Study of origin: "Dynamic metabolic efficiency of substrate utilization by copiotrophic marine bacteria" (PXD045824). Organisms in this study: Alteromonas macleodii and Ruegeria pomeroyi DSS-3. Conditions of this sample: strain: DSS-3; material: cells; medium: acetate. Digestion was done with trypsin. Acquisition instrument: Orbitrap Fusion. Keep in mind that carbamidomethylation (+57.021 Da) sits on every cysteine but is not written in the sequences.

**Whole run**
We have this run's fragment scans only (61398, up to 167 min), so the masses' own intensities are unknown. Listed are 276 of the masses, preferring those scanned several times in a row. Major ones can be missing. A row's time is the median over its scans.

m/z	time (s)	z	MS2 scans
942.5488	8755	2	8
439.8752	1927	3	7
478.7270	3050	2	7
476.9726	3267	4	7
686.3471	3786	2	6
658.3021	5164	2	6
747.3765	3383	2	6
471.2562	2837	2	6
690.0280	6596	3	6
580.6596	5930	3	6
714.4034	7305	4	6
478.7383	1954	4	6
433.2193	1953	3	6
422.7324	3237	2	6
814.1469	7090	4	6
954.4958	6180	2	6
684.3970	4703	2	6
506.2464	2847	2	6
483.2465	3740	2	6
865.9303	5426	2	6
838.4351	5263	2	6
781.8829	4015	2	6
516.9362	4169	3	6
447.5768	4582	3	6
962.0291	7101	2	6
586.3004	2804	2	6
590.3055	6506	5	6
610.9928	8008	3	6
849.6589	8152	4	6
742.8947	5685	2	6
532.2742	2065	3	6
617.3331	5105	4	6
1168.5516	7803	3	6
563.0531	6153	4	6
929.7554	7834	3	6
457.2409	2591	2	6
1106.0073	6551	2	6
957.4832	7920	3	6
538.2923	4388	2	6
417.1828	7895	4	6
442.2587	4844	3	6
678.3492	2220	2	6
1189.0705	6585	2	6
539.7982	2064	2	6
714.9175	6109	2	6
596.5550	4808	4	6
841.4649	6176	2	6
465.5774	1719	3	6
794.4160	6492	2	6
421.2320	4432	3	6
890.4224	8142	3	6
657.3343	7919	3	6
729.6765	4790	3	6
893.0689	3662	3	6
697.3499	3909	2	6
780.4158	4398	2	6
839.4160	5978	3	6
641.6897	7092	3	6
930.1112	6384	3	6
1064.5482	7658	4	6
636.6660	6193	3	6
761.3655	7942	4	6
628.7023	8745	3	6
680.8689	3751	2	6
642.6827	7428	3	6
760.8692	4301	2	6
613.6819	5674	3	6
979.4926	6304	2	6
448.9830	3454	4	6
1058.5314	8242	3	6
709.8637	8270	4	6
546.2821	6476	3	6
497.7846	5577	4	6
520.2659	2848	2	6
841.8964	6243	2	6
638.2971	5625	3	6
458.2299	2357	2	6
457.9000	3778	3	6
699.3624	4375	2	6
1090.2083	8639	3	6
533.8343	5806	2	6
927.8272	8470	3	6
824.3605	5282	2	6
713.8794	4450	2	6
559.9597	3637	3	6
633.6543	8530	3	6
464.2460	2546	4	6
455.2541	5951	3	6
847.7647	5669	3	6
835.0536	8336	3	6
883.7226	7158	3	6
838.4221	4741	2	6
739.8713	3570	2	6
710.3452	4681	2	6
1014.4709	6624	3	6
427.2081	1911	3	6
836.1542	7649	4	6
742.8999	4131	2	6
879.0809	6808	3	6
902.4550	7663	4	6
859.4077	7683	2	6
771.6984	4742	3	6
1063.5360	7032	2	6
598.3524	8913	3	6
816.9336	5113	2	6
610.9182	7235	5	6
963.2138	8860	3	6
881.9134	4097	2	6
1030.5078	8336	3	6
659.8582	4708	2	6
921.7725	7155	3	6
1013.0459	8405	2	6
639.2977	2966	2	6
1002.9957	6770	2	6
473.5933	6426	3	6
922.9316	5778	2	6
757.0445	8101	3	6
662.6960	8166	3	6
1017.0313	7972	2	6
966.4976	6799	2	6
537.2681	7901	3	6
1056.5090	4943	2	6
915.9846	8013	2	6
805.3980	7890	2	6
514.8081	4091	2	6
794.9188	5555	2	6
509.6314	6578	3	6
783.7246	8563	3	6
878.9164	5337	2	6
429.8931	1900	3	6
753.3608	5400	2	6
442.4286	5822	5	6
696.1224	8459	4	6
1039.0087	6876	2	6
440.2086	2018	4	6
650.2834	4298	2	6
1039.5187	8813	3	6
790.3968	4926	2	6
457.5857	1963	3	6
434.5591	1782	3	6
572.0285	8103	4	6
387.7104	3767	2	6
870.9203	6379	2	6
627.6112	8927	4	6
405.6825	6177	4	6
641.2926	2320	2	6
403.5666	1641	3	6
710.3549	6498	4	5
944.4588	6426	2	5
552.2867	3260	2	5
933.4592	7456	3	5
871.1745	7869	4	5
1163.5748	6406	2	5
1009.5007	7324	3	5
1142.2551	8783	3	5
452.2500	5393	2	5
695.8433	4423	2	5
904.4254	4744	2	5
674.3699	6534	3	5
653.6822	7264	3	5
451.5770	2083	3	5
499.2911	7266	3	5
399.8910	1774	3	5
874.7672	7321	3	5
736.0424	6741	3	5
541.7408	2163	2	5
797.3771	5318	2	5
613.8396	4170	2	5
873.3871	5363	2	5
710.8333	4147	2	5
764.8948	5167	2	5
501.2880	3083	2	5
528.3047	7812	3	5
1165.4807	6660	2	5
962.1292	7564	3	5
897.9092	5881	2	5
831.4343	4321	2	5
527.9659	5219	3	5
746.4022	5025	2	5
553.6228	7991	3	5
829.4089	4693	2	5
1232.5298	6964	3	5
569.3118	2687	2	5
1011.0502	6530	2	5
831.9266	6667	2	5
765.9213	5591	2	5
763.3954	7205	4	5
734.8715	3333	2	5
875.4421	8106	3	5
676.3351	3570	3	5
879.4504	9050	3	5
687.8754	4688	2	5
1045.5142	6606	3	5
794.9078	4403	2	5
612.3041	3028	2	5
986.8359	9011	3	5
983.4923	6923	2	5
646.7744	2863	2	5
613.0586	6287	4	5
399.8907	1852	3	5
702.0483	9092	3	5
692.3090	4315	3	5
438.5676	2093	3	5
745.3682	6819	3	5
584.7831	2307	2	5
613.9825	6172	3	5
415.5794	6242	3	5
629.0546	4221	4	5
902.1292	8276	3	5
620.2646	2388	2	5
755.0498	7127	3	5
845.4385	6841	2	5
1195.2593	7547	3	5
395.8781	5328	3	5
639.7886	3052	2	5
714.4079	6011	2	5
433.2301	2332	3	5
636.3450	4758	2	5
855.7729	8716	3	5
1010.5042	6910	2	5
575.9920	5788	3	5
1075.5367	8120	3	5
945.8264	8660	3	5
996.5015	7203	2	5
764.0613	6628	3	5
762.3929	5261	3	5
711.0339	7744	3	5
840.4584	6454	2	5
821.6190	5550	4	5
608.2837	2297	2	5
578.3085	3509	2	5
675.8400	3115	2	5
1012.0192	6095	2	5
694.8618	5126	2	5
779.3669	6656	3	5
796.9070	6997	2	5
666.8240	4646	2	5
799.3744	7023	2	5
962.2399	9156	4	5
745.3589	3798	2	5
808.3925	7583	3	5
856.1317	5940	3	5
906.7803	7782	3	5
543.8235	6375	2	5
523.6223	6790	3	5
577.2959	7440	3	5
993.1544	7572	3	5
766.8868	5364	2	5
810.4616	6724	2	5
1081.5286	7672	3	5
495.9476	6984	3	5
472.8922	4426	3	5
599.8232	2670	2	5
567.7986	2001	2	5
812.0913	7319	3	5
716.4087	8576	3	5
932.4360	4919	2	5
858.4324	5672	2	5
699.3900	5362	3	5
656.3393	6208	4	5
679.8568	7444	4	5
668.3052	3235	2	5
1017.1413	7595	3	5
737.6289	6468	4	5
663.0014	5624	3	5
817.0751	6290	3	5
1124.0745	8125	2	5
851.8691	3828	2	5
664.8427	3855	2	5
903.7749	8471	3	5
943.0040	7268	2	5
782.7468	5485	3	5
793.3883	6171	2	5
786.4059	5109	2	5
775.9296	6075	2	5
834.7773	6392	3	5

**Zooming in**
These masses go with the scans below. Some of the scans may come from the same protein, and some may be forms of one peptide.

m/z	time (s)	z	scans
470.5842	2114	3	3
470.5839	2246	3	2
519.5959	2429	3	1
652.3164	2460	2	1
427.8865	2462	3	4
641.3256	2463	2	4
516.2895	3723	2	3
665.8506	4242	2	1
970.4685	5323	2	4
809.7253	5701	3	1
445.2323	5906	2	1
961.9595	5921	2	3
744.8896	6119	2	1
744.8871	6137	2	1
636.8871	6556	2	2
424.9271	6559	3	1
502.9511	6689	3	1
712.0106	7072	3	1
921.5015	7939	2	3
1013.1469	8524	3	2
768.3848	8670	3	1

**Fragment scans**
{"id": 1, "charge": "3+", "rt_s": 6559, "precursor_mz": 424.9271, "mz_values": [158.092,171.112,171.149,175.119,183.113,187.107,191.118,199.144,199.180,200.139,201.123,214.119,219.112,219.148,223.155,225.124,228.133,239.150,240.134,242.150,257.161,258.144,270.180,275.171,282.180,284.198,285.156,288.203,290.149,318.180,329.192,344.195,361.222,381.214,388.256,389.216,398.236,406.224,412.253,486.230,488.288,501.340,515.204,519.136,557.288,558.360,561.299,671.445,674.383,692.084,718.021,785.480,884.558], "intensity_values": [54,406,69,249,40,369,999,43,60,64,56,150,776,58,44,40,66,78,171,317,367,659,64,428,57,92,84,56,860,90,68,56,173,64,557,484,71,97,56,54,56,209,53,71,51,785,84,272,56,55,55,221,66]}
Peaks accounted for: 191.118 = a2, 290.149 = b3, 558.360 = y5, 219.112 = b2, 258.144 = y2-NH3, 388.256 = y3, 389.216 = b4, 275.171 = y2, 171.112 = AV internal, 257.161 = y2-H2O, 242.150 = IQ internal, 671.445 = y6, 785.480 = y7, 501.340 = y4, 361.222 = a4, 214.119 = VN internal, 284.198 = LGL internal, 318.180 = FAV internal, 285.156 = NLG internal, 171.149 = VV-CO internal, 884.558 = y8, 228.133 = NL internal, 270.180 = AVV internal, 200.139 = NL-CO internal, 412.253 = GLIQ internal, 488.288 = b5, 199.144 = VV internal
Interpretation: AFAVVNLGLIQK [0.99]

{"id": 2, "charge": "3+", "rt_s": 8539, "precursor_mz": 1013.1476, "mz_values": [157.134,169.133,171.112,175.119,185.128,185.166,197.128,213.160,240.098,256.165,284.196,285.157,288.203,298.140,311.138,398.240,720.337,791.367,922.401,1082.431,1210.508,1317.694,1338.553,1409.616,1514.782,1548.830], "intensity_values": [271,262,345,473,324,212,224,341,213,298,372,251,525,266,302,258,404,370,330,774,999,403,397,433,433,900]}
Peaks accounted for: 1210.508 = y11, 1082.431 = y9, 175.119 = y1, 1409.616 = y13, 720.337 = y6, 1317.694 = b13, 1338.553 = y12, 284.196 = b3, 791.367 = y7, 171.112 = b2, 922.401 = y8, 185.128 = AL internal, 311.138 = YF internal, 157.134 = AL-CO internal
Interpretation: VALLGDAAHPMLQYFAQGACMAMEDAVR with an M+1 precursor [0.90]

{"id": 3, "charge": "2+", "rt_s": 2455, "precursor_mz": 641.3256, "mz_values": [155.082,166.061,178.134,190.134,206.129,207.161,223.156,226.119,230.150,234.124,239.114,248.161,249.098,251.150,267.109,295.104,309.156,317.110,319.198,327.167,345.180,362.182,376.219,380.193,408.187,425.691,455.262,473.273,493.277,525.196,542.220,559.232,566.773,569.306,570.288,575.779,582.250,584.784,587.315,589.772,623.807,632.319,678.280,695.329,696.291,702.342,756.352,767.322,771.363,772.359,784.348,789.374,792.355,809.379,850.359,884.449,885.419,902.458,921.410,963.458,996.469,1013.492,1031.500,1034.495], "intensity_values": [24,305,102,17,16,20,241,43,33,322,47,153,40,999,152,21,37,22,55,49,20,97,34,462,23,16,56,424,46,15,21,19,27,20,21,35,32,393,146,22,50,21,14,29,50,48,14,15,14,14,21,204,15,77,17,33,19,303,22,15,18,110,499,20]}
Peaks accounted for: 251.150 = b2, 1031.500 = y10, 380.193 = b3, 473.273 = y5, 584.784 = y11²⁺, 902.458 = y9, 223.156 = a2, 789.374 = y8, 248.161 = y2, 267.109 = HE internal, 587.315 = y6, 1013.492 = y10-H2O, 362.182 = b3-H2O, 809.379 = b7, 455.262 = y5-H2O, 319.198 = y3, 327.167 = PGAT internal, 702.342 = y7, 239.114 = HE-CO internal, 493.277 = b4, 226.119 = PGA internal, 249.098 = HE-H2O internal, 575.779 = y11-H2O²⁺, 376.219 = y4, 230.150 = y2-H2O, 884.449 = y9-H2O, 155.082 = PG internal, 317.110 = SDN internal, 570.288 = y6-NH3, 632.319 = precursor-H2O²⁺, 1034.495 = b10, 569.306 = y6-H2O, 792.355 = b7-NH3, 963.458 = b9, 771.363 = y8-H2O
Interpretation: LHELSDNPGATK [0.99]

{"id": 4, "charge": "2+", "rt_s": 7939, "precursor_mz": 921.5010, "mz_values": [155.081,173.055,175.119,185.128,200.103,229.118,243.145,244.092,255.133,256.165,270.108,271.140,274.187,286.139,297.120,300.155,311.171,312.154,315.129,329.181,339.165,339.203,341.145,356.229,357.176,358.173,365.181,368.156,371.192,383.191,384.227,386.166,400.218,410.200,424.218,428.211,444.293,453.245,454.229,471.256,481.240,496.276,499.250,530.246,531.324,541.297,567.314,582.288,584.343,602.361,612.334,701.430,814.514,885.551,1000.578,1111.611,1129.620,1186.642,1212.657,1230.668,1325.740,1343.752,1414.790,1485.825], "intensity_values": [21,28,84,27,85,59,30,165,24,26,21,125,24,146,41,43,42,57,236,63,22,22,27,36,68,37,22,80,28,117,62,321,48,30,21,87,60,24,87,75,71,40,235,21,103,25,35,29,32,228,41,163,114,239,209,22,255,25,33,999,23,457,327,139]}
Peaks accounted for: 1230.668 = y12, 1343.752 = y13, 1414.790 = y14, 1129.620 = y11, 885.551 = y9, 315.129 = DGAA internal, 499.250 = b6, 602.361 = y6, 1000.578 = y10, 244.092 = DGA internal, 701.430 = y7, 286.139 = b3, 1485.825 = y15, 271.140 = GAAA internal, 814.514 = y8, 531.324 = y5, 428.211 = b5, 200.103 = GAA internal, 175.119 = y1, 471.256 = a6, 481.240 = b6-H2O, 357.176 = b4, 329.181 = a4, 444.293 = y4, 229.118 = b2, 400.218 = a5, 300.155 = DAL internal, 612.334 = b7, 1212.657 = y12-H2O, 584.343 = a7, 410.200 = b5-H2O, 173.055 = DG internal, 185.128 = AI internal, 256.165 = AAI internal, 274.187 = y2, 1325.740 = y13-H2O, 1111.611 = y11-H2O, 339.165 = b4-H2O
Interpretation: LDGAAAITEDALVASGLVR [0.99]

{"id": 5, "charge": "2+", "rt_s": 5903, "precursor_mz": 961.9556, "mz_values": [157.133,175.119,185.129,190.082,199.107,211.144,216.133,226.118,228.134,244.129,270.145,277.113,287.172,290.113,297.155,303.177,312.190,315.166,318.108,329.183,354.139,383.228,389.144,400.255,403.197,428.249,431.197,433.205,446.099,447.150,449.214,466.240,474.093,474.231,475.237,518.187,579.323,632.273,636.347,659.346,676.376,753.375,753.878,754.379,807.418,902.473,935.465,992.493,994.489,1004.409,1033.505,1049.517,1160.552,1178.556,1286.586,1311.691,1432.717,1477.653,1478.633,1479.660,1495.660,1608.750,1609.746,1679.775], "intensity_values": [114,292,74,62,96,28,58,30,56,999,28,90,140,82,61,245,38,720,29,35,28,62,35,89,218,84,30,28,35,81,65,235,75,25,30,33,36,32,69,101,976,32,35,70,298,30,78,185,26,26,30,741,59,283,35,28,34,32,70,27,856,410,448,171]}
Peaks accounted for: 244.129 = b3, 676.376 = y5, 1495.660 = y13, 1049.517 = y9, 315.166 = b4, 1609.746 = y14 isotope, 1608.750 = y14, 807.418 = y6, 175.119 = y1, 1178.556 = y10, 303.177 = y2, 466.240 = y3, 992.493 = y8, 1679.775 = y15, 287.172 = a4, 157.133 = AI-CO internal, 659.346 = y5-NH3, 400.255 = a5, 428.249 = b5, 447.150 = N[Ammonia-loss]GYE internal, 185.129 = AI internal, 1478.633 = y13-NH3, 449.214 = y3-NH3, 297.155 = b4-H2O, 1160.552 = y10-H2O, 216.133 = a3, 228.134 = GVA internal, 579.323 = y4, 1477.653 = y13-H2O, 226.118 = b3-H2O, 318.108 = N[Ammonia-loss]GY internal, 211.144 = PL internal
Interpretation: SGVAIN[Ammonia-loss]GYEGGQMPLYQR [0.70]

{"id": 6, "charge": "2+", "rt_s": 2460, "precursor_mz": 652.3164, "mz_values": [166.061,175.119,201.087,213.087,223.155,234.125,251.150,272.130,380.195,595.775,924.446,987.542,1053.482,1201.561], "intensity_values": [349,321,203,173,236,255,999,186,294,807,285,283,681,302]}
Peaks accounted for: 251.150 = b2, 595.775 = y11²⁺, 1053.482 = y10, 380.195 = b3, 924.446 = y9, 223.155 = a2
Interpretation: LHELSDNPGATK + a sodium ion in place of a proton (+21.982 Da) (site open) [0.40]

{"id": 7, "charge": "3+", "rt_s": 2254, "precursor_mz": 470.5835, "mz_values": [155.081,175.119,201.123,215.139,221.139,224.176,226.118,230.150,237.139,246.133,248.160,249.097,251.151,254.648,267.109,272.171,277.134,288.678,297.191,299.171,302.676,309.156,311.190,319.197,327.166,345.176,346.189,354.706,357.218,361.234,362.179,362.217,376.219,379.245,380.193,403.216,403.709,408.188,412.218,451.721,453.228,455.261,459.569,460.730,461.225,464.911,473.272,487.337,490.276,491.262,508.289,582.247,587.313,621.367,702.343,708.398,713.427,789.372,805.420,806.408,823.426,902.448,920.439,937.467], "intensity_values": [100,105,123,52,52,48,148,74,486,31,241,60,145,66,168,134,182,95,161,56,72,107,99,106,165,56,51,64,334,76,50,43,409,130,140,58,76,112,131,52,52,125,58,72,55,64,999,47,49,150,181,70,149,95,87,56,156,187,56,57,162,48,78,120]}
Compared with scan 3, this peptide measures about 128.09 Da heavier. The peaks in common include scan 3's y2, y3, y4, y5, y6, y7, y8 and y9. Moved by the same mass: scan 3's b2 to 379.245 (b3 here), b3 to 508.289 (b4 here), b4 to 621.367 (b5 here), b7 to 937.467 (b8 here).
Peaks accounted for: 473.272 = y5, 237.139 = y5²⁺, 376.219 = y4, 248.160 = y2, 789.372 = y8, 508.289 = b4, 267.109 = HE internal, 327.166 = PGAT internal, 823.426 = b7, 491.262 = b4-NH3, 587.313 = y6, 226.118 = PGA internal, 251.151 = LH internal, 380.193 = LHE internal, 412.218 = b7²⁺, 379.245 = b3, 455.261 = y5-H2O, 201.123 = LS internal, 937.467 = b8, 319.197 = y3, 155.081 = PG internal, 311.190 = b5²⁺, 621.367 = b5, 702.343 = y7, 920.439 = b8-NH3, 361.234 = b3-H2O, 403.709 = b7-NH3²⁺, 230.150 = y2-H2O, 302.676 = b5-NH3²⁺, 460.730 = b8-NH3²⁺, 254.648 = b4²⁺, 464.911 = precursor-NH3³⁺, 354.706 = b6²⁺, 249.097 = HE-H2O internal, 403.216 = b7-H2O²⁺, 806.408 = b7-NH3, 708.398 = b6, 805.420 = b7-H2O, 346.189 = b6-NH3²⁺, 362.179 = LHE-H2O internal, 490.276 = b4-H2O, 224.176 = b2-H2O, 902.448 = y9, 362.217 = b3-NH3, 246.133 = b4-NH3²⁺
Interpretation: KLHELSDNPGATK [0.99]

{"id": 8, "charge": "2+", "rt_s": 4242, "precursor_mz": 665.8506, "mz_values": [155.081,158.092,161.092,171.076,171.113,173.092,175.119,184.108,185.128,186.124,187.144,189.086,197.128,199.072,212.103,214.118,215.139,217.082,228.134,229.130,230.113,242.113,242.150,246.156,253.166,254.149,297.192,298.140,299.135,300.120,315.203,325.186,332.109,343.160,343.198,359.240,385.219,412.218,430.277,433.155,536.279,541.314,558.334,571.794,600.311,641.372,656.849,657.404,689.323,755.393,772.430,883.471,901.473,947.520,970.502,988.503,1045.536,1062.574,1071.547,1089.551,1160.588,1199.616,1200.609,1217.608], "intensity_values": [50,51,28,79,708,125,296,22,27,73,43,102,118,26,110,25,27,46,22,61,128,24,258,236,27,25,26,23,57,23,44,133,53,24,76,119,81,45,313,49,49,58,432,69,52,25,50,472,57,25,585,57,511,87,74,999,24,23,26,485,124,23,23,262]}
Peaks accounted for: 988.503 = y9, 171.113 = b2, 772.430 = y7, 901.473 = y8, 1089.551 = y10, 657.404 = y6, 558.334 = y5, 430.277 = y4, 175.119 = y1, 1217.608 = y12, 242.150 = b3, 246.156 = y2, 325.186 = b4-H2O, 230.113 = GAT internal, 173.092 = AT internal, 1160.588 = y11, 359.240 = y3, 212.103 = GAT-H2O internal, 189.086 = TS internal, 171.076 = TS-H2O internal, 343.198 = b4, 970.502 = y9-H2O, 571.794 = y11-H2O²⁺, 229.130 = y2-NH3, 541.314 = y5-NH3, 332.109 = SED internal, 158.092 = y1-NH3, 155.081 = AT-H2O internal, 656.849 = precursor-H2O²⁺, 536.279 = y10-H2O²⁺, 433.155 = TSED internal, 217.082 = SE internal, 412.218 = b5-H2O, 315.203 = a4, 161.092 = TS-CO internal, 185.128 = AL internal, 199.072 = SE-H2O internal, 1071.547 = y10-H2O, 343.160 = DVQ internal, 228.134 = VQ internal
Interpretation: LGATSEDVQALAR [0.99]

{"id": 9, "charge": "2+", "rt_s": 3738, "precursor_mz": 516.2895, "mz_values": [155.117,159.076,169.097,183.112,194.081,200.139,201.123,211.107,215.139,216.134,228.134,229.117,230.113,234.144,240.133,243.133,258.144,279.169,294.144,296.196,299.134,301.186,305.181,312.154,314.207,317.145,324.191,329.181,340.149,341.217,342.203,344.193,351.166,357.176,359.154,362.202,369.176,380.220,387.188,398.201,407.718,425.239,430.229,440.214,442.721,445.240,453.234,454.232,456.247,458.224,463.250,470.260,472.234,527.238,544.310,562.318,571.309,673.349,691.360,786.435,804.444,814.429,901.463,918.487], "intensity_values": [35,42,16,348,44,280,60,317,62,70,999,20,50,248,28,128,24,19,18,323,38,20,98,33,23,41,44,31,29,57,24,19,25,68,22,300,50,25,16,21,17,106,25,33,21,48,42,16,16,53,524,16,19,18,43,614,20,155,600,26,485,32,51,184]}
Peaks accounted for: 228.134 = b2, 562.318 = y6, 691.360 = y7, 463.250 = y5, 804.444 = y8, 183.112 = VT-H2O internal, 211.107 = b2-NH3, 362.202 = y4, 200.139 = a2, 234.144 = y2, 918.487 = y9, 673.349 = y7-H2O, 243.133 = IE internal, 305.181 = y3, 216.134 = y2-H2O, 357.176 = NIE internal, 215.139 = IE-CO internal, 201.123 = VT internal, 341.217 = b3, 901.463 = y9-NH3, 230.113 = TGA internal, 445.240 = y5-H2O, 324.191 = b3-NH3, 544.310 = y6-H2O, 159.076 = TG internal, 453.234 = b4-NH3, 317.145 = TGAS internal, 329.181 = VTGA internal, 240.133 = VTG-H2O internal, 786.435 = y8-H2O, 258.144 = VTG internal, 342.203 = IEV internal, 229.117 = EV internal, 344.193 = y4-H2O, 387.188 = EVTG internal, 456.247 = NIEV internal, 470.260 = b4
Interpretation: LNIEVTGASK [0.99]

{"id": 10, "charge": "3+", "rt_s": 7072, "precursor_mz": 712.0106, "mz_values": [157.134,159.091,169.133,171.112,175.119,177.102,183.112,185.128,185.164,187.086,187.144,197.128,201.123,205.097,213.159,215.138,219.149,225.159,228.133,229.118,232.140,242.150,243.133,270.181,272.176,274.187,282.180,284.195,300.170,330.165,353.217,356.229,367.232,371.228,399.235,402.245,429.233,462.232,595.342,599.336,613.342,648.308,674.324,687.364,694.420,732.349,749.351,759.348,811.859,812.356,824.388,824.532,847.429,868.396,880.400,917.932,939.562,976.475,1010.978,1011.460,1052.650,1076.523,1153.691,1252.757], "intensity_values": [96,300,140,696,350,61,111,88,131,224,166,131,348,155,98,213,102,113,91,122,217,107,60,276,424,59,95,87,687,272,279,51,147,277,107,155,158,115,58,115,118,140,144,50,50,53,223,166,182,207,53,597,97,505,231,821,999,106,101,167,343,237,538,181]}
Peaks accounted for: 917.932 = y15²⁺, 300.170 = b2, 868.396 = y14²⁺, 272.176 = a2, 175.119 = y1, 159.091 = W immonium, 1076.523 = y9, 880.400 = y7, 749.351 = y6, 232.140 = y2, 812.356 = y13²⁺ isotope, 811.859 = y13²⁺, 674.324 = y11²⁺, 648.308 = y5, 462.232 = y4, 399.235 = b3, 1010.978 = y16²⁺
Interpretation: LWVLCDRDPVMTWTEGR [0.99]
Likely co-fragmented peptide: AVVTLDLPVIQVR/2 at m/z 711.94, with 171.112 = b2, 270.181 = b3, 274.187 = y2, 371.228 = b4, 402.245 = y3, 599.336 = b6, 824.532 = y7, 939.562 = y8, 1052.650 = y9, 1153.691 = y10, 1252.757 = y11

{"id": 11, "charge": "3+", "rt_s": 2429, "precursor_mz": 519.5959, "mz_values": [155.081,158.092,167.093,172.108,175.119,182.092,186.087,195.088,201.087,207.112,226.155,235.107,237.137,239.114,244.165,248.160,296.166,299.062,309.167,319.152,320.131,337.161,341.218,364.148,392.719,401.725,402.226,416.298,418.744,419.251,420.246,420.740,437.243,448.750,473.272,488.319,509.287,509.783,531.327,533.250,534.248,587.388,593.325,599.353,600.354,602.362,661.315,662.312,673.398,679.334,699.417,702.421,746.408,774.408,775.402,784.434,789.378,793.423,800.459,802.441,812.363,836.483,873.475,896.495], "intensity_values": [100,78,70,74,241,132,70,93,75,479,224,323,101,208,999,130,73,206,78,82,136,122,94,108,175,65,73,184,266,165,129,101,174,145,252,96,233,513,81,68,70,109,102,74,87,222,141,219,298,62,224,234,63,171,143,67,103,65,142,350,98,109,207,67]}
Against scan 7, this peptide measures about 147.04 Da heavier. Recurring here: that scan's y2, y5, y5²⁺ and y8.
Peaks accounted for: 473.272 = y5, 248.160 = y2, 789.378 = y8, 237.137 = y5²⁺, 534.248 = b9-NH3²⁺
Interpretation: M[Oxidation]KLHELSDNPGATK [0.60]
Likely co-fragmented peptide: AAGHDVVLTR/2 at m/z 519.79, with 175.119 = y1, 337.161 = b4, 488.319 = y4, 587.388 = y5, 896.495 = y8

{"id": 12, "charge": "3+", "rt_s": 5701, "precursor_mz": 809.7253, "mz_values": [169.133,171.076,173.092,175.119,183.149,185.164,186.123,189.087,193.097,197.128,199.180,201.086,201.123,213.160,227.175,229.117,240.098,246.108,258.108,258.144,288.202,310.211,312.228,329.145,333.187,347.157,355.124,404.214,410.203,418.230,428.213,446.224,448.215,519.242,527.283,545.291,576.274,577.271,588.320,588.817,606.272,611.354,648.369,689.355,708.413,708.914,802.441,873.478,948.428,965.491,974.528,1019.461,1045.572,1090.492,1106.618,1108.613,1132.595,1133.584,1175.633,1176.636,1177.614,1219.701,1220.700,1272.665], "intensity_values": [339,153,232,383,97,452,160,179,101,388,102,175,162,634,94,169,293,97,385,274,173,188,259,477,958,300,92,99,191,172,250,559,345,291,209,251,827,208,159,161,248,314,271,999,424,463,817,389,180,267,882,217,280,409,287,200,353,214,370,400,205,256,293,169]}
Peaks accounted for: 689.355 = y6, 333.187 = y3, 974.528 = y9, 576.274 = y5, 802.441 = y7, 446.224 = b5, 329.145 = b4-H2O, 873.478 = y8, 258.108 = b3-H2O, 175.119 = y1, 1132.595 = y11, 448.215 = y4, 347.157 = b4, 1045.572 = y10, 258.144 = SAV internal, 545.291 = b6, 428.213 = b5-H2O, 173.092 = AT internal, 527.283 = b6-H2O, 189.087 = b2, 418.230 = a5, 1272.665 = y13-H2O, 171.076 = b2-H2O, 199.180 = LL-CO internal, 246.108 = SSA internal, 227.175 = LL internal
Interpretation: TSSAVVGYEQDGTSATALLQDGTR [0.99]

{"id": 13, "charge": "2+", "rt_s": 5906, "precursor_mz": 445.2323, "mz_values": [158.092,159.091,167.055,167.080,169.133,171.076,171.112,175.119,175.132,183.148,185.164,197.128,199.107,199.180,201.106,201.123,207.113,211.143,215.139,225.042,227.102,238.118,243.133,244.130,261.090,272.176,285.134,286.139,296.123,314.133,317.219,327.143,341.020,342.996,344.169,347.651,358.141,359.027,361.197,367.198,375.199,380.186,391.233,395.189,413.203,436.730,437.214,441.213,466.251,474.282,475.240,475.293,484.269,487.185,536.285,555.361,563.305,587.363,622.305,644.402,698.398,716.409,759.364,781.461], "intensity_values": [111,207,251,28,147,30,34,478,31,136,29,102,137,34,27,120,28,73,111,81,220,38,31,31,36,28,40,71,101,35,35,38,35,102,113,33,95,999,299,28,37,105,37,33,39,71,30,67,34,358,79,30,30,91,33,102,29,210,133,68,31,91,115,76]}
Peaks accounted for: none
Interpretation: no peptide assigned
Some peaks fit a peptide that may have been co-isolated: ESPVPIVADIHFHYR/4 at m/z 445.73, with 175.119 = y1, 314.133 = b3, 413.203 = b4, 475.240 = y3, 622.305 = y4, 759.364 = y5

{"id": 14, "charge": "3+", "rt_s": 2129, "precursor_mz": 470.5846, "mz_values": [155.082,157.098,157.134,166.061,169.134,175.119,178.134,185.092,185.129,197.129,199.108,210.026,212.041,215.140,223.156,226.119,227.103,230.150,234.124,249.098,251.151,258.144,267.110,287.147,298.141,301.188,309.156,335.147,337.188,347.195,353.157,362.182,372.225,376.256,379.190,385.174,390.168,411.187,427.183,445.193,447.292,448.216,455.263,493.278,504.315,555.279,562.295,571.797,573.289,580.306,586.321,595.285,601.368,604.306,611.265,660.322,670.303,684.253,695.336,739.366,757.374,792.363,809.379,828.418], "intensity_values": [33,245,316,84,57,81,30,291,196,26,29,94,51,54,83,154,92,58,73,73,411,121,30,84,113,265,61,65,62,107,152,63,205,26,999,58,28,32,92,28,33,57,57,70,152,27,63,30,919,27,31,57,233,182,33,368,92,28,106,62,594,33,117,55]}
Against scan 3, the neutral mass is about 128.10 Da heavier. The peaks in common include that scan's b2, b4 and b7. Moved by the same mass: that scan's y2 to 376.256 (y3 here), y3 to 447.292 (y4 here), y4 to 504.315 (y5 here), y5 to 601.368 (y6 here).
Peaks accounted for: 251.151 = b2, 301.188 = y6²⁺, 601.368 = y6, 226.119 = PGA internal, 504.315 = y5, 809.379 = b7, 695.336 = b6, 223.156 = a2, 493.278 = b4, 362.182 = b3-H2O, 562.295 = b5-H2O, 455.263 = PGATK internal, 447.292 = y4, 445.193 = ELSD internal, 580.306 = b5, 376.256 = y3
Interpretation: LHELSDNPGATKK [0.99]
Likely co-fragmented peptide: LAPSPEAEK/2 at m/z 471.25, with 185.129 = b2, 347.195 = y3, 573.289 = y5, 660.322 = y6, 757.374 = y7

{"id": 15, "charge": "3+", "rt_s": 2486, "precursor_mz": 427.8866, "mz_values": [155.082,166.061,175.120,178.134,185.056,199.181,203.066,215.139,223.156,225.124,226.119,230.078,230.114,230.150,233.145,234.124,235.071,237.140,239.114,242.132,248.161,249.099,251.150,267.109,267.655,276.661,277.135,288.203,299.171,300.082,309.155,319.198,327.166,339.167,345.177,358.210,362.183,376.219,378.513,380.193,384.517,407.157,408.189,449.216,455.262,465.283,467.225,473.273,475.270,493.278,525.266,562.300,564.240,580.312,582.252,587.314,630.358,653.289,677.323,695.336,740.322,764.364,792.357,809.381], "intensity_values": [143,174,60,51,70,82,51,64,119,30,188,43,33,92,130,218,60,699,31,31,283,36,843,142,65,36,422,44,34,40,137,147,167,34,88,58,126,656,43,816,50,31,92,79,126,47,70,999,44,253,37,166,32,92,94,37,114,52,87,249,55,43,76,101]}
Same neutral mass as scan 3, in a different charge state. Shared peaks include scan 3's b3, b4, b7, y2, y3, y4, y5 and y6.
Peaks accounted for: 473.273 = y5, 251.150 = b2, 380.193 = b3, 237.140 = y5²⁺, 376.219 = y4, 248.161 = y2, 493.278 = b4, 695.336 = b6, 226.119 = PGA internal, 327.166 = PGAT internal, 562.300 = b5-H2O, 319.198 = y3, 155.082 = PG internal, 267.109 = HE internal, 455.262 = y5-H2O, 362.183 = b3-H2O, 223.156 = a2, 809.381 = b7, 580.312 = b5, 230.150 = y2-H2O, 677.323 = b6-H2O, 792.357 = b7-NH3, 185.056 = SD-H2O internal, 467.225 = HELS internal, 358.210 = y4-H2O, 203.066 = SD internal, 465.283 = a4, 475.270 = b4-H2O, 230.078 = DN internal, 587.314 = y6, 249.099 = HE-H2O internal, 339.167 = b6-H2O²⁺, 230.114 = GAT internal, 239.114 = HE-CO internal
Interpretation: LHELSDNPGATK [0.99]

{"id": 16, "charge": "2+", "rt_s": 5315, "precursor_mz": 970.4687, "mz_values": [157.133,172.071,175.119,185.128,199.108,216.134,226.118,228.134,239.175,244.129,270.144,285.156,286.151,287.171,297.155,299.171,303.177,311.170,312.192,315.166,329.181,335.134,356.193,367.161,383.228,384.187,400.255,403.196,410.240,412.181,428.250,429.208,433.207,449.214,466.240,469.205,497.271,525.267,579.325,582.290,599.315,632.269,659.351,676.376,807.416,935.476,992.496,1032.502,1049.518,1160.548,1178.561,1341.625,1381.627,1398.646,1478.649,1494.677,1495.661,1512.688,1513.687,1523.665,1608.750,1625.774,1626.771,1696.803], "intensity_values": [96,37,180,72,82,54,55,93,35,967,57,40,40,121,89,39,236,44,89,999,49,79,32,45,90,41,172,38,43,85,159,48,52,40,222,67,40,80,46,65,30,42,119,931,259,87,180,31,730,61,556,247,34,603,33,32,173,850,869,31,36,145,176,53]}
Peaks accounted for: 315.166 = b4, 244.129 = b3, 676.376 = y5, 1513.687 = y13 isotope, 1512.688 = y13, 1049.518 = y9, 1398.646 = y12, 1178.561 = y10, 807.416 = y6, 1341.625 = y11, 303.177 = y2, 466.240 = y3, 992.496 = y8, 175.119 = y1, 1626.771 = y14 isotope, 1495.661 = y13-NH3, 400.255 = a5, 428.250 = b5, 1625.774 = y14, 287.171 = a4, 659.351 = y5-NH3, 157.133 = AI-CO internal, 228.134 = IN internal, 297.155 = b4-H2O, 935.476 = y7, 525.267 = y9²⁺, 335.134 = NGY internal, 185.128 = AI internal, 582.290 = b7-NH3, 1160.548 = y10-H2O, 226.118 = b3-H2O, 216.134 = a3, 1696.803 = y15, 579.325 = y4, 410.240 = b5-H2O, 449.214 = y3-NH3, 286.151 = y2-NH3, 285.156 = ING internal, 299.171 = AIN internal, 172.071 = NG internal, 1608.750 = y14-NH3, 1381.627 = y12-NH3, 1494.677 = y13-H2O, 356.193 = AING internal, 599.315 = b7
Interpretation: SGVAINGYEGGQMPLYQR [0.99]

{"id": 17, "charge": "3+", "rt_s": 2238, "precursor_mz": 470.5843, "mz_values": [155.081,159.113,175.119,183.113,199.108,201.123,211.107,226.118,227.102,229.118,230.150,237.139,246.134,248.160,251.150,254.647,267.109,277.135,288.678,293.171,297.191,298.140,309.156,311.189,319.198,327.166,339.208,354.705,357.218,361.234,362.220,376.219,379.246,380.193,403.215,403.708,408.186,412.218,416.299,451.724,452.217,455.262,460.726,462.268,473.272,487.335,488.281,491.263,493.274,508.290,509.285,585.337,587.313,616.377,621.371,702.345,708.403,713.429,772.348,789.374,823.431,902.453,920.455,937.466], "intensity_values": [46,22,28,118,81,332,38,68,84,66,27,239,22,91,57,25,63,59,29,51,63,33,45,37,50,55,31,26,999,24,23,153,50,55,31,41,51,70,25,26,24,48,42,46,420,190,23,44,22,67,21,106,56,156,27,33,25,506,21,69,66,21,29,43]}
Same precursor as scan 7 and at about the same time. Recurring here: scan 7's y3, y4, y5, y5²⁺, y6, y7, y8 and y9.
Peaks accounted for: 473.272 = y5, 237.139 = y5²⁺, 376.219 = y4, 248.160 = y2, 412.218 = b7²⁺, 789.374 = y8, 226.118 = PGA internal, 508.290 = b4, 823.431 = b7, 587.313 = y6, 327.166 = PGAT internal, 380.193 = LHE internal, 379.246 = b3, 319.198 = y3, 455.262 = y5-H2O, 491.263 = b4-NH3, 937.466 = b8, 460.726 = b8-NH3²⁺, 403.708 = b7-NH3²⁺, 311.189 = b5²⁺, 702.345 = y7, 403.215 = b7-H2O²⁺, 920.455 = b8-NH3, 230.150 = y2-H2O, 621.371 = b5, 354.705 = b6²⁺, 254.647 = b4²⁺, 708.403 = b6, 361.234 = b3-H2O, 362.220 = b3-NH3, 246.134 = b4-NH3²⁺, 493.274 = LHEL internal, 772.348 = y8-NH3, 902.453 = y9
Interpretation: KLHELSDNPGATK [0.99]

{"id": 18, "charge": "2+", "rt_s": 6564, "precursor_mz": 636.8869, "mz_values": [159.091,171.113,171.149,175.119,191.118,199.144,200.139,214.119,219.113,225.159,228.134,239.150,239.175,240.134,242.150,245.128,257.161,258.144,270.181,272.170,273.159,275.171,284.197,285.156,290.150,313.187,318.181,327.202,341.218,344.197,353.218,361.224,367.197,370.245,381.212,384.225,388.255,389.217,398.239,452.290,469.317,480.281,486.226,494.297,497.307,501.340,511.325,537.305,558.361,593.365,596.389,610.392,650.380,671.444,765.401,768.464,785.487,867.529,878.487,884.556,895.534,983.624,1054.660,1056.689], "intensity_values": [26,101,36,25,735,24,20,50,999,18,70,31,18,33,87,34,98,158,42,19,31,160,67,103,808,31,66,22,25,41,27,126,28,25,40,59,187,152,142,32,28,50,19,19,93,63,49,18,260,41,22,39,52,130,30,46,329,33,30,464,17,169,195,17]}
The same neutral mass as scan 1, at another charge and at about the same time. Shared peaks include that scan's b4, y2, y3, y4, y5, y6, y7 and y8.
Peaks accounted for: 219.113 = b2, 290.150 = b3, 191.118 = a2, 884.556 = y8, 785.487 = y7, 558.361 = y5, 1054.660 = y10, 388.255 = y3, 983.624 = y9, 275.171 = y2, 258.144 = y2-NH3, 389.217 = b4, 398.239 = NLGL internal, 671.444 = y6, 361.224 = a4, 285.156 = NLG internal, 171.113 = AV internal, 257.161 = y2-H2O, 242.150 = IQ internal, 228.134 = NL internal, 284.197 = LGL internal, 318.181 = FAV internal, 501.340 = y4, 384.225 = AVVN internal, 214.119 = VN internal, 768.464 = y7-NH3, 270.181 = AVV internal, 171.149 = VV-CO internal, 867.529 = y8-NH3, 313.187 = VVN internal, 370.245 = y3-H2O, 199.144 = VV internal, 327.202 = VNL internal, 200.139 = NL-CO internal
Interpretation: AFAVVNLGLIQK [0.99]

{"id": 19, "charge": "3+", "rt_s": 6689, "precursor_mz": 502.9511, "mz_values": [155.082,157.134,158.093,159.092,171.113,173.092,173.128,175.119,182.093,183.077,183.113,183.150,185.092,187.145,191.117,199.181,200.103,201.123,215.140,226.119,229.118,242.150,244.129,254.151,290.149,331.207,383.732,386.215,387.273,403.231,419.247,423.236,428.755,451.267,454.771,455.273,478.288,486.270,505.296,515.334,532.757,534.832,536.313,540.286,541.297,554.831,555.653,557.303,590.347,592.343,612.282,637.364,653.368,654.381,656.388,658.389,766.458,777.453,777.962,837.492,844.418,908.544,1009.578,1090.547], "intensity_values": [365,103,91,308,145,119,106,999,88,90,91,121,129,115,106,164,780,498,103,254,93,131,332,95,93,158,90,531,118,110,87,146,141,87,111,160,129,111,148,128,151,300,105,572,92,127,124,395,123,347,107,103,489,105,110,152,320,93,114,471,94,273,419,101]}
Peaks accounted for: 175.119 = y1, 200.103 = b3, 540.286 = y4, 201.123 = VT internal, 653.368 = y5, 837.492 = y7, 1009.578 = y9, 155.082 = TA-H2O internal, 244.129 = TAA internal, 766.458 = y6, 908.544 = y8, 226.119 = TAA-H2O internal, 505.296 = y9²⁺, 171.113 = AV internal, 554.831 = y10²⁺, 590.347 = y11²⁺, 173.092 = TA internal, 454.771 = y8²⁺, 403.231 = y3, 173.128 = VT-CO internal, 654.381 = y12²⁺, 229.118 = LD internal, 290.149 = y2, 158.093 = y1-NH3, 183.113 = VT-H2O internal, 383.732 = y6²⁺, 182.093 = b3-H2O, 419.247 = y7²⁺
Interpretation: GAAQAVTAALLHLDR [0.99]

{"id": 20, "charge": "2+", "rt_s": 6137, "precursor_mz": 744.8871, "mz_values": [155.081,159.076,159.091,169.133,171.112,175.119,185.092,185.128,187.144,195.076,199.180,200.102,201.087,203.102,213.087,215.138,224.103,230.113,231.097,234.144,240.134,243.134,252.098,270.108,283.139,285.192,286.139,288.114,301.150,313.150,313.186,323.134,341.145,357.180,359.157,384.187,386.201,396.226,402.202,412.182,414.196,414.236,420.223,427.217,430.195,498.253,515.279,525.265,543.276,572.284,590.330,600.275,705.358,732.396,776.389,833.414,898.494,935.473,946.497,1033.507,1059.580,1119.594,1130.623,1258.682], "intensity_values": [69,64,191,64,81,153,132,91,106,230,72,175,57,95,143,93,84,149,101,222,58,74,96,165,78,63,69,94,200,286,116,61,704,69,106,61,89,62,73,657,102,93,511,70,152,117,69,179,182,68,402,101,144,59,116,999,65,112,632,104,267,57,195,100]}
Peaks accounted for: 833.414 = y8, 341.145 = b4-H2O, 412.182 = b5-H2O, 946.497 = y9, 420.223 = y3, 590.330 = y5, 1059.580 = y10, 234.144 = y2, 301.150 = TGAA internal, 1130.623 = y11, 159.091 = W immonium, 543.276 = b6, 525.265 = b6-H2O, 200.102 = GAA internal, 270.108 = b3-H2O, 430.195 = b5, 230.113 = TGA internal, 705.358 = y6, 213.087 = b2-H2O, 313.186 = GAAL internal, 776.389 = y7, 359.157 = b4, 231.097 = b2, 1258.682 = y13, 203.102 = a2, 288.114 = b3, 185.128 = AL internal, 171.112 = IG internal, 515.279 = a6, 286.139 = DGL internal, 159.076 = TG internal
Interpretation: ETGAALIGADGLWSK [0.99]

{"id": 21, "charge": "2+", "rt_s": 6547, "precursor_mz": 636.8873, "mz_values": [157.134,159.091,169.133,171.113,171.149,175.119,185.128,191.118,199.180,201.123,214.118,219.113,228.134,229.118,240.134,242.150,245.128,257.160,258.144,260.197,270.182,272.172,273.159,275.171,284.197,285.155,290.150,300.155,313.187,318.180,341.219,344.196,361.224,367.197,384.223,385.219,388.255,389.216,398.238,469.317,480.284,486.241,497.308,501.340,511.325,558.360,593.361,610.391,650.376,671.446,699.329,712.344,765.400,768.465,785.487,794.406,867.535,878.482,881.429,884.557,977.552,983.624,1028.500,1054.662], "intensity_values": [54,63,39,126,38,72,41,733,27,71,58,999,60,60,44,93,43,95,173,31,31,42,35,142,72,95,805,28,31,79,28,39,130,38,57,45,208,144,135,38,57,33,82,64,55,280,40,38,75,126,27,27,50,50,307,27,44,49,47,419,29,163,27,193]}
The same neutral mass as scan 1, in a different charge state and at about the same time. Recurring here: that scan's b4, y2, y3, y4, y5, y6, y7 and y8.
Peaks accounted for: 219.113 = b2, 290.150 = b3, 191.118 = a2, 884.557 = y8, 785.487 = y7, 558.360 = y5, 388.255 = y3, 1054.662 = y10, 258.144 = y2-NH3, 983.624 = y9, 389.216 = b4, 275.171 = y2, 398.238 = NLGL internal, 361.224 = a4, 171.113 = AV internal, 671.446 = y6, 257.160 = y2-H2O, 285.155 = NLG internal, 242.150 = IQ internal, 318.180 = FAV internal, 284.197 = LGL internal, 501.340 = y4, 228.134 = NL internal, 214.118 = VN internal, 384.223 = AVVN internal, 768.465 = y7-NH3, 867.535 = y8-NH3, 313.187 = VVN internal, 270.182 = AVV internal
Interpretation: AFAVVNLGLIQK [0.99]

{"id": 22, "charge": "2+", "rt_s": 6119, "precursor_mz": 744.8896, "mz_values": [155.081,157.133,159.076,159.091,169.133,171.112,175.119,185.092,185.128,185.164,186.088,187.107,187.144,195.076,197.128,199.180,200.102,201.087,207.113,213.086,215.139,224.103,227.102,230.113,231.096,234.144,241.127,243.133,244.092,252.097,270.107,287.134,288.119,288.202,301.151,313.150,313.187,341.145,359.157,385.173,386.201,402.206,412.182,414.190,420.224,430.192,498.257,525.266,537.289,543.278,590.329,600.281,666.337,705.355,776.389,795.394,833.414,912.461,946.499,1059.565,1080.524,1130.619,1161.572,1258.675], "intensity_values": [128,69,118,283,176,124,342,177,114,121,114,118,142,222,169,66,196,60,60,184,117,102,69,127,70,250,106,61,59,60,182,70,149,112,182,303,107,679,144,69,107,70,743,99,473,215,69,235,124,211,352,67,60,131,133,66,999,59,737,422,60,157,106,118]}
Same precursor as scan 20 and at about the same time. The peaks in common include that scan's y3, y5, y6, y7, y8, y9, y11 and y13.
Peaks accounted for: 833.414 = y8, 412.182 = b5-H2O, 946.499 = y9, 341.145 = b4-H2O, 420.224 = y3, 590.329 = y5, 159.091 = W immonium, 234.144 = y2, 525.266 = b6-H2O, 430.192 = b5, 543.278 = b6, 200.102 = GAA internal, 213.086 = b2-H2O, 270.107 = b3-H2O, 301.151 = TGAA internal, 1130.619 = y11, 288.119 = b3, 359.157 = b4, 776.389 = y7, 705.355 = y6, 230.113 = TGA internal, 171.112 = IG internal, 1258.675 = y13, 159.076 = TG internal, 185.128 = AL internal, 313.187 = GAAL internal, 231.096 = b2, 157.133 = AL-CO internal, 244.092 = GAD internal
Interpretation: ETGAALIGADGLWSK [0.99]

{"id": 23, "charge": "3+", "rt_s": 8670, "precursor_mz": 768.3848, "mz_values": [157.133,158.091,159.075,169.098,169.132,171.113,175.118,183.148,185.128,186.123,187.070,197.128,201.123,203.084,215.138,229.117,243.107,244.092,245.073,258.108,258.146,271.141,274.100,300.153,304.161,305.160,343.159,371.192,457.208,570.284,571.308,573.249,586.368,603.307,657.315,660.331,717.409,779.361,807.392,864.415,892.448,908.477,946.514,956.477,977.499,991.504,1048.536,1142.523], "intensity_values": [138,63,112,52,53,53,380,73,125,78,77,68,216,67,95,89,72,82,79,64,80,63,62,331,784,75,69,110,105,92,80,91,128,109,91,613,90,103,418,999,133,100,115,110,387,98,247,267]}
Peaks accounted for: 864.415 = y8, 304.161 = y2, 660.331 = y6, 807.392 = y7, 977.499 = y9, 175.118 = y1, 300.153 = DAL internal, 1142.523 = b12, 1048.536 = y10, 201.123 = LS internal, 157.133 = AL-CO internal, 185.128 = AL internal, 159.075 = SA internal, 371.192 = ADLA internal, 956.477 = b10, 603.307 = y5, 457.208 = b5, 570.284 = b6, 657.315 = b7, 229.117 = DL internal, 244.092 = QD internal, 245.073 = DE internal, 187.070 = DA internal, 158.091 = y1-NH3, 271.141 = b3, 274.100 = SAD internal, 171.113 = LG internal
Interpretation: AAQDALSADLADLALGFGALDER [0.99]

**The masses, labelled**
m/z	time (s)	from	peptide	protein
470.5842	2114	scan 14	LHELSDNPGATKK	rplO
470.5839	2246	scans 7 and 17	KLHELSDNPGATK	rplO
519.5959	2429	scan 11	M[Oxidation]KLHELSDNPGATK (uncertain)	rplO, if the peptide is right
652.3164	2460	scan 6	LHELSDNPGATK and a sodium ion in place of a proton (+21.982 Da), position not fixed by the fragments (only a guess)	rplO, if the peptide is right
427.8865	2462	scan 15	LHELSDNPGATK	rplO
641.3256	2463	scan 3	LHELSDNPGATK	rplO
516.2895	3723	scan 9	LNIEVTGASK	rplO
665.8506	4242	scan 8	LGATSEDVQALAR	HTH DNA binding domain-containing protein (Q5LKT9)
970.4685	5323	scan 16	SGVAINGYEGGQMPLYQR	rplO
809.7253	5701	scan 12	TSSAVVGYEQDGTSATALLQDGTR	Monooxygenase, putative (Q5LM72)
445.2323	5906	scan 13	no label	-
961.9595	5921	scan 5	SGVAIN[Ammonia-loss]GYEGGQMPLYQR (uncertain)	rplO, if the peptide is right
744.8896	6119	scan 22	ETGAALIGADGLWSK	Monooxygenase, putative (Q5LM72)
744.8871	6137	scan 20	ETGAALIGADGLWSK	Monooxygenase, putative (Q5LM72)
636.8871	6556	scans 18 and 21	AFAVVNLGLIQK	rplO
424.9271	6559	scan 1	AFAVVNLGLIQK	rplO
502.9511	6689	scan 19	GAAQAVTAALLHLDR	HTH DNA binding domain-containing protein (Q5LKT9)
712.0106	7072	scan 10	LWVLCDRDPVMTWTEGR	Monooxygenase, putative (Q5LM72)
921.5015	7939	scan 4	LDGAAAITEDALVASGLVR	rplO
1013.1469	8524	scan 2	VALLGDAAHPMLQYFAQGACMAMEDAVR with an M+1 precursor	Monooxygenase, putative (Q5LM72)
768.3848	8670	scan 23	AAQDALSADLADLALGFGALDER	HTH DNA binding domain-containing protein (Q5LKT9)

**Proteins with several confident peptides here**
- Scans 1, 3, 4, 7, 9, 14, 15, 16, 17, 18 and 21: 7 peptides of Large ribosomal subunit protein uL15 (rplO, Q5LW38). These scans cover residues 2-15, 42-59, 72-83, 90-108 and 126-135 of its 157 residues. Scans 5, 6 and 11 may belong here too.
- Scans 2, 10, 12, 20 and 22: 4 peptides of Monooxygenase, putative (SPO3692, Q5LM72). These scans cover residues 128-166 and 271-315 of its 395 residues.
- Scans 8, 19 and 23: 3 peptides of HTH DNA binding domain-containing protein (SPOA0290, Q5LKT9). These scans cover residues 63-85, 126-138 and 263-277 of its 355 residues.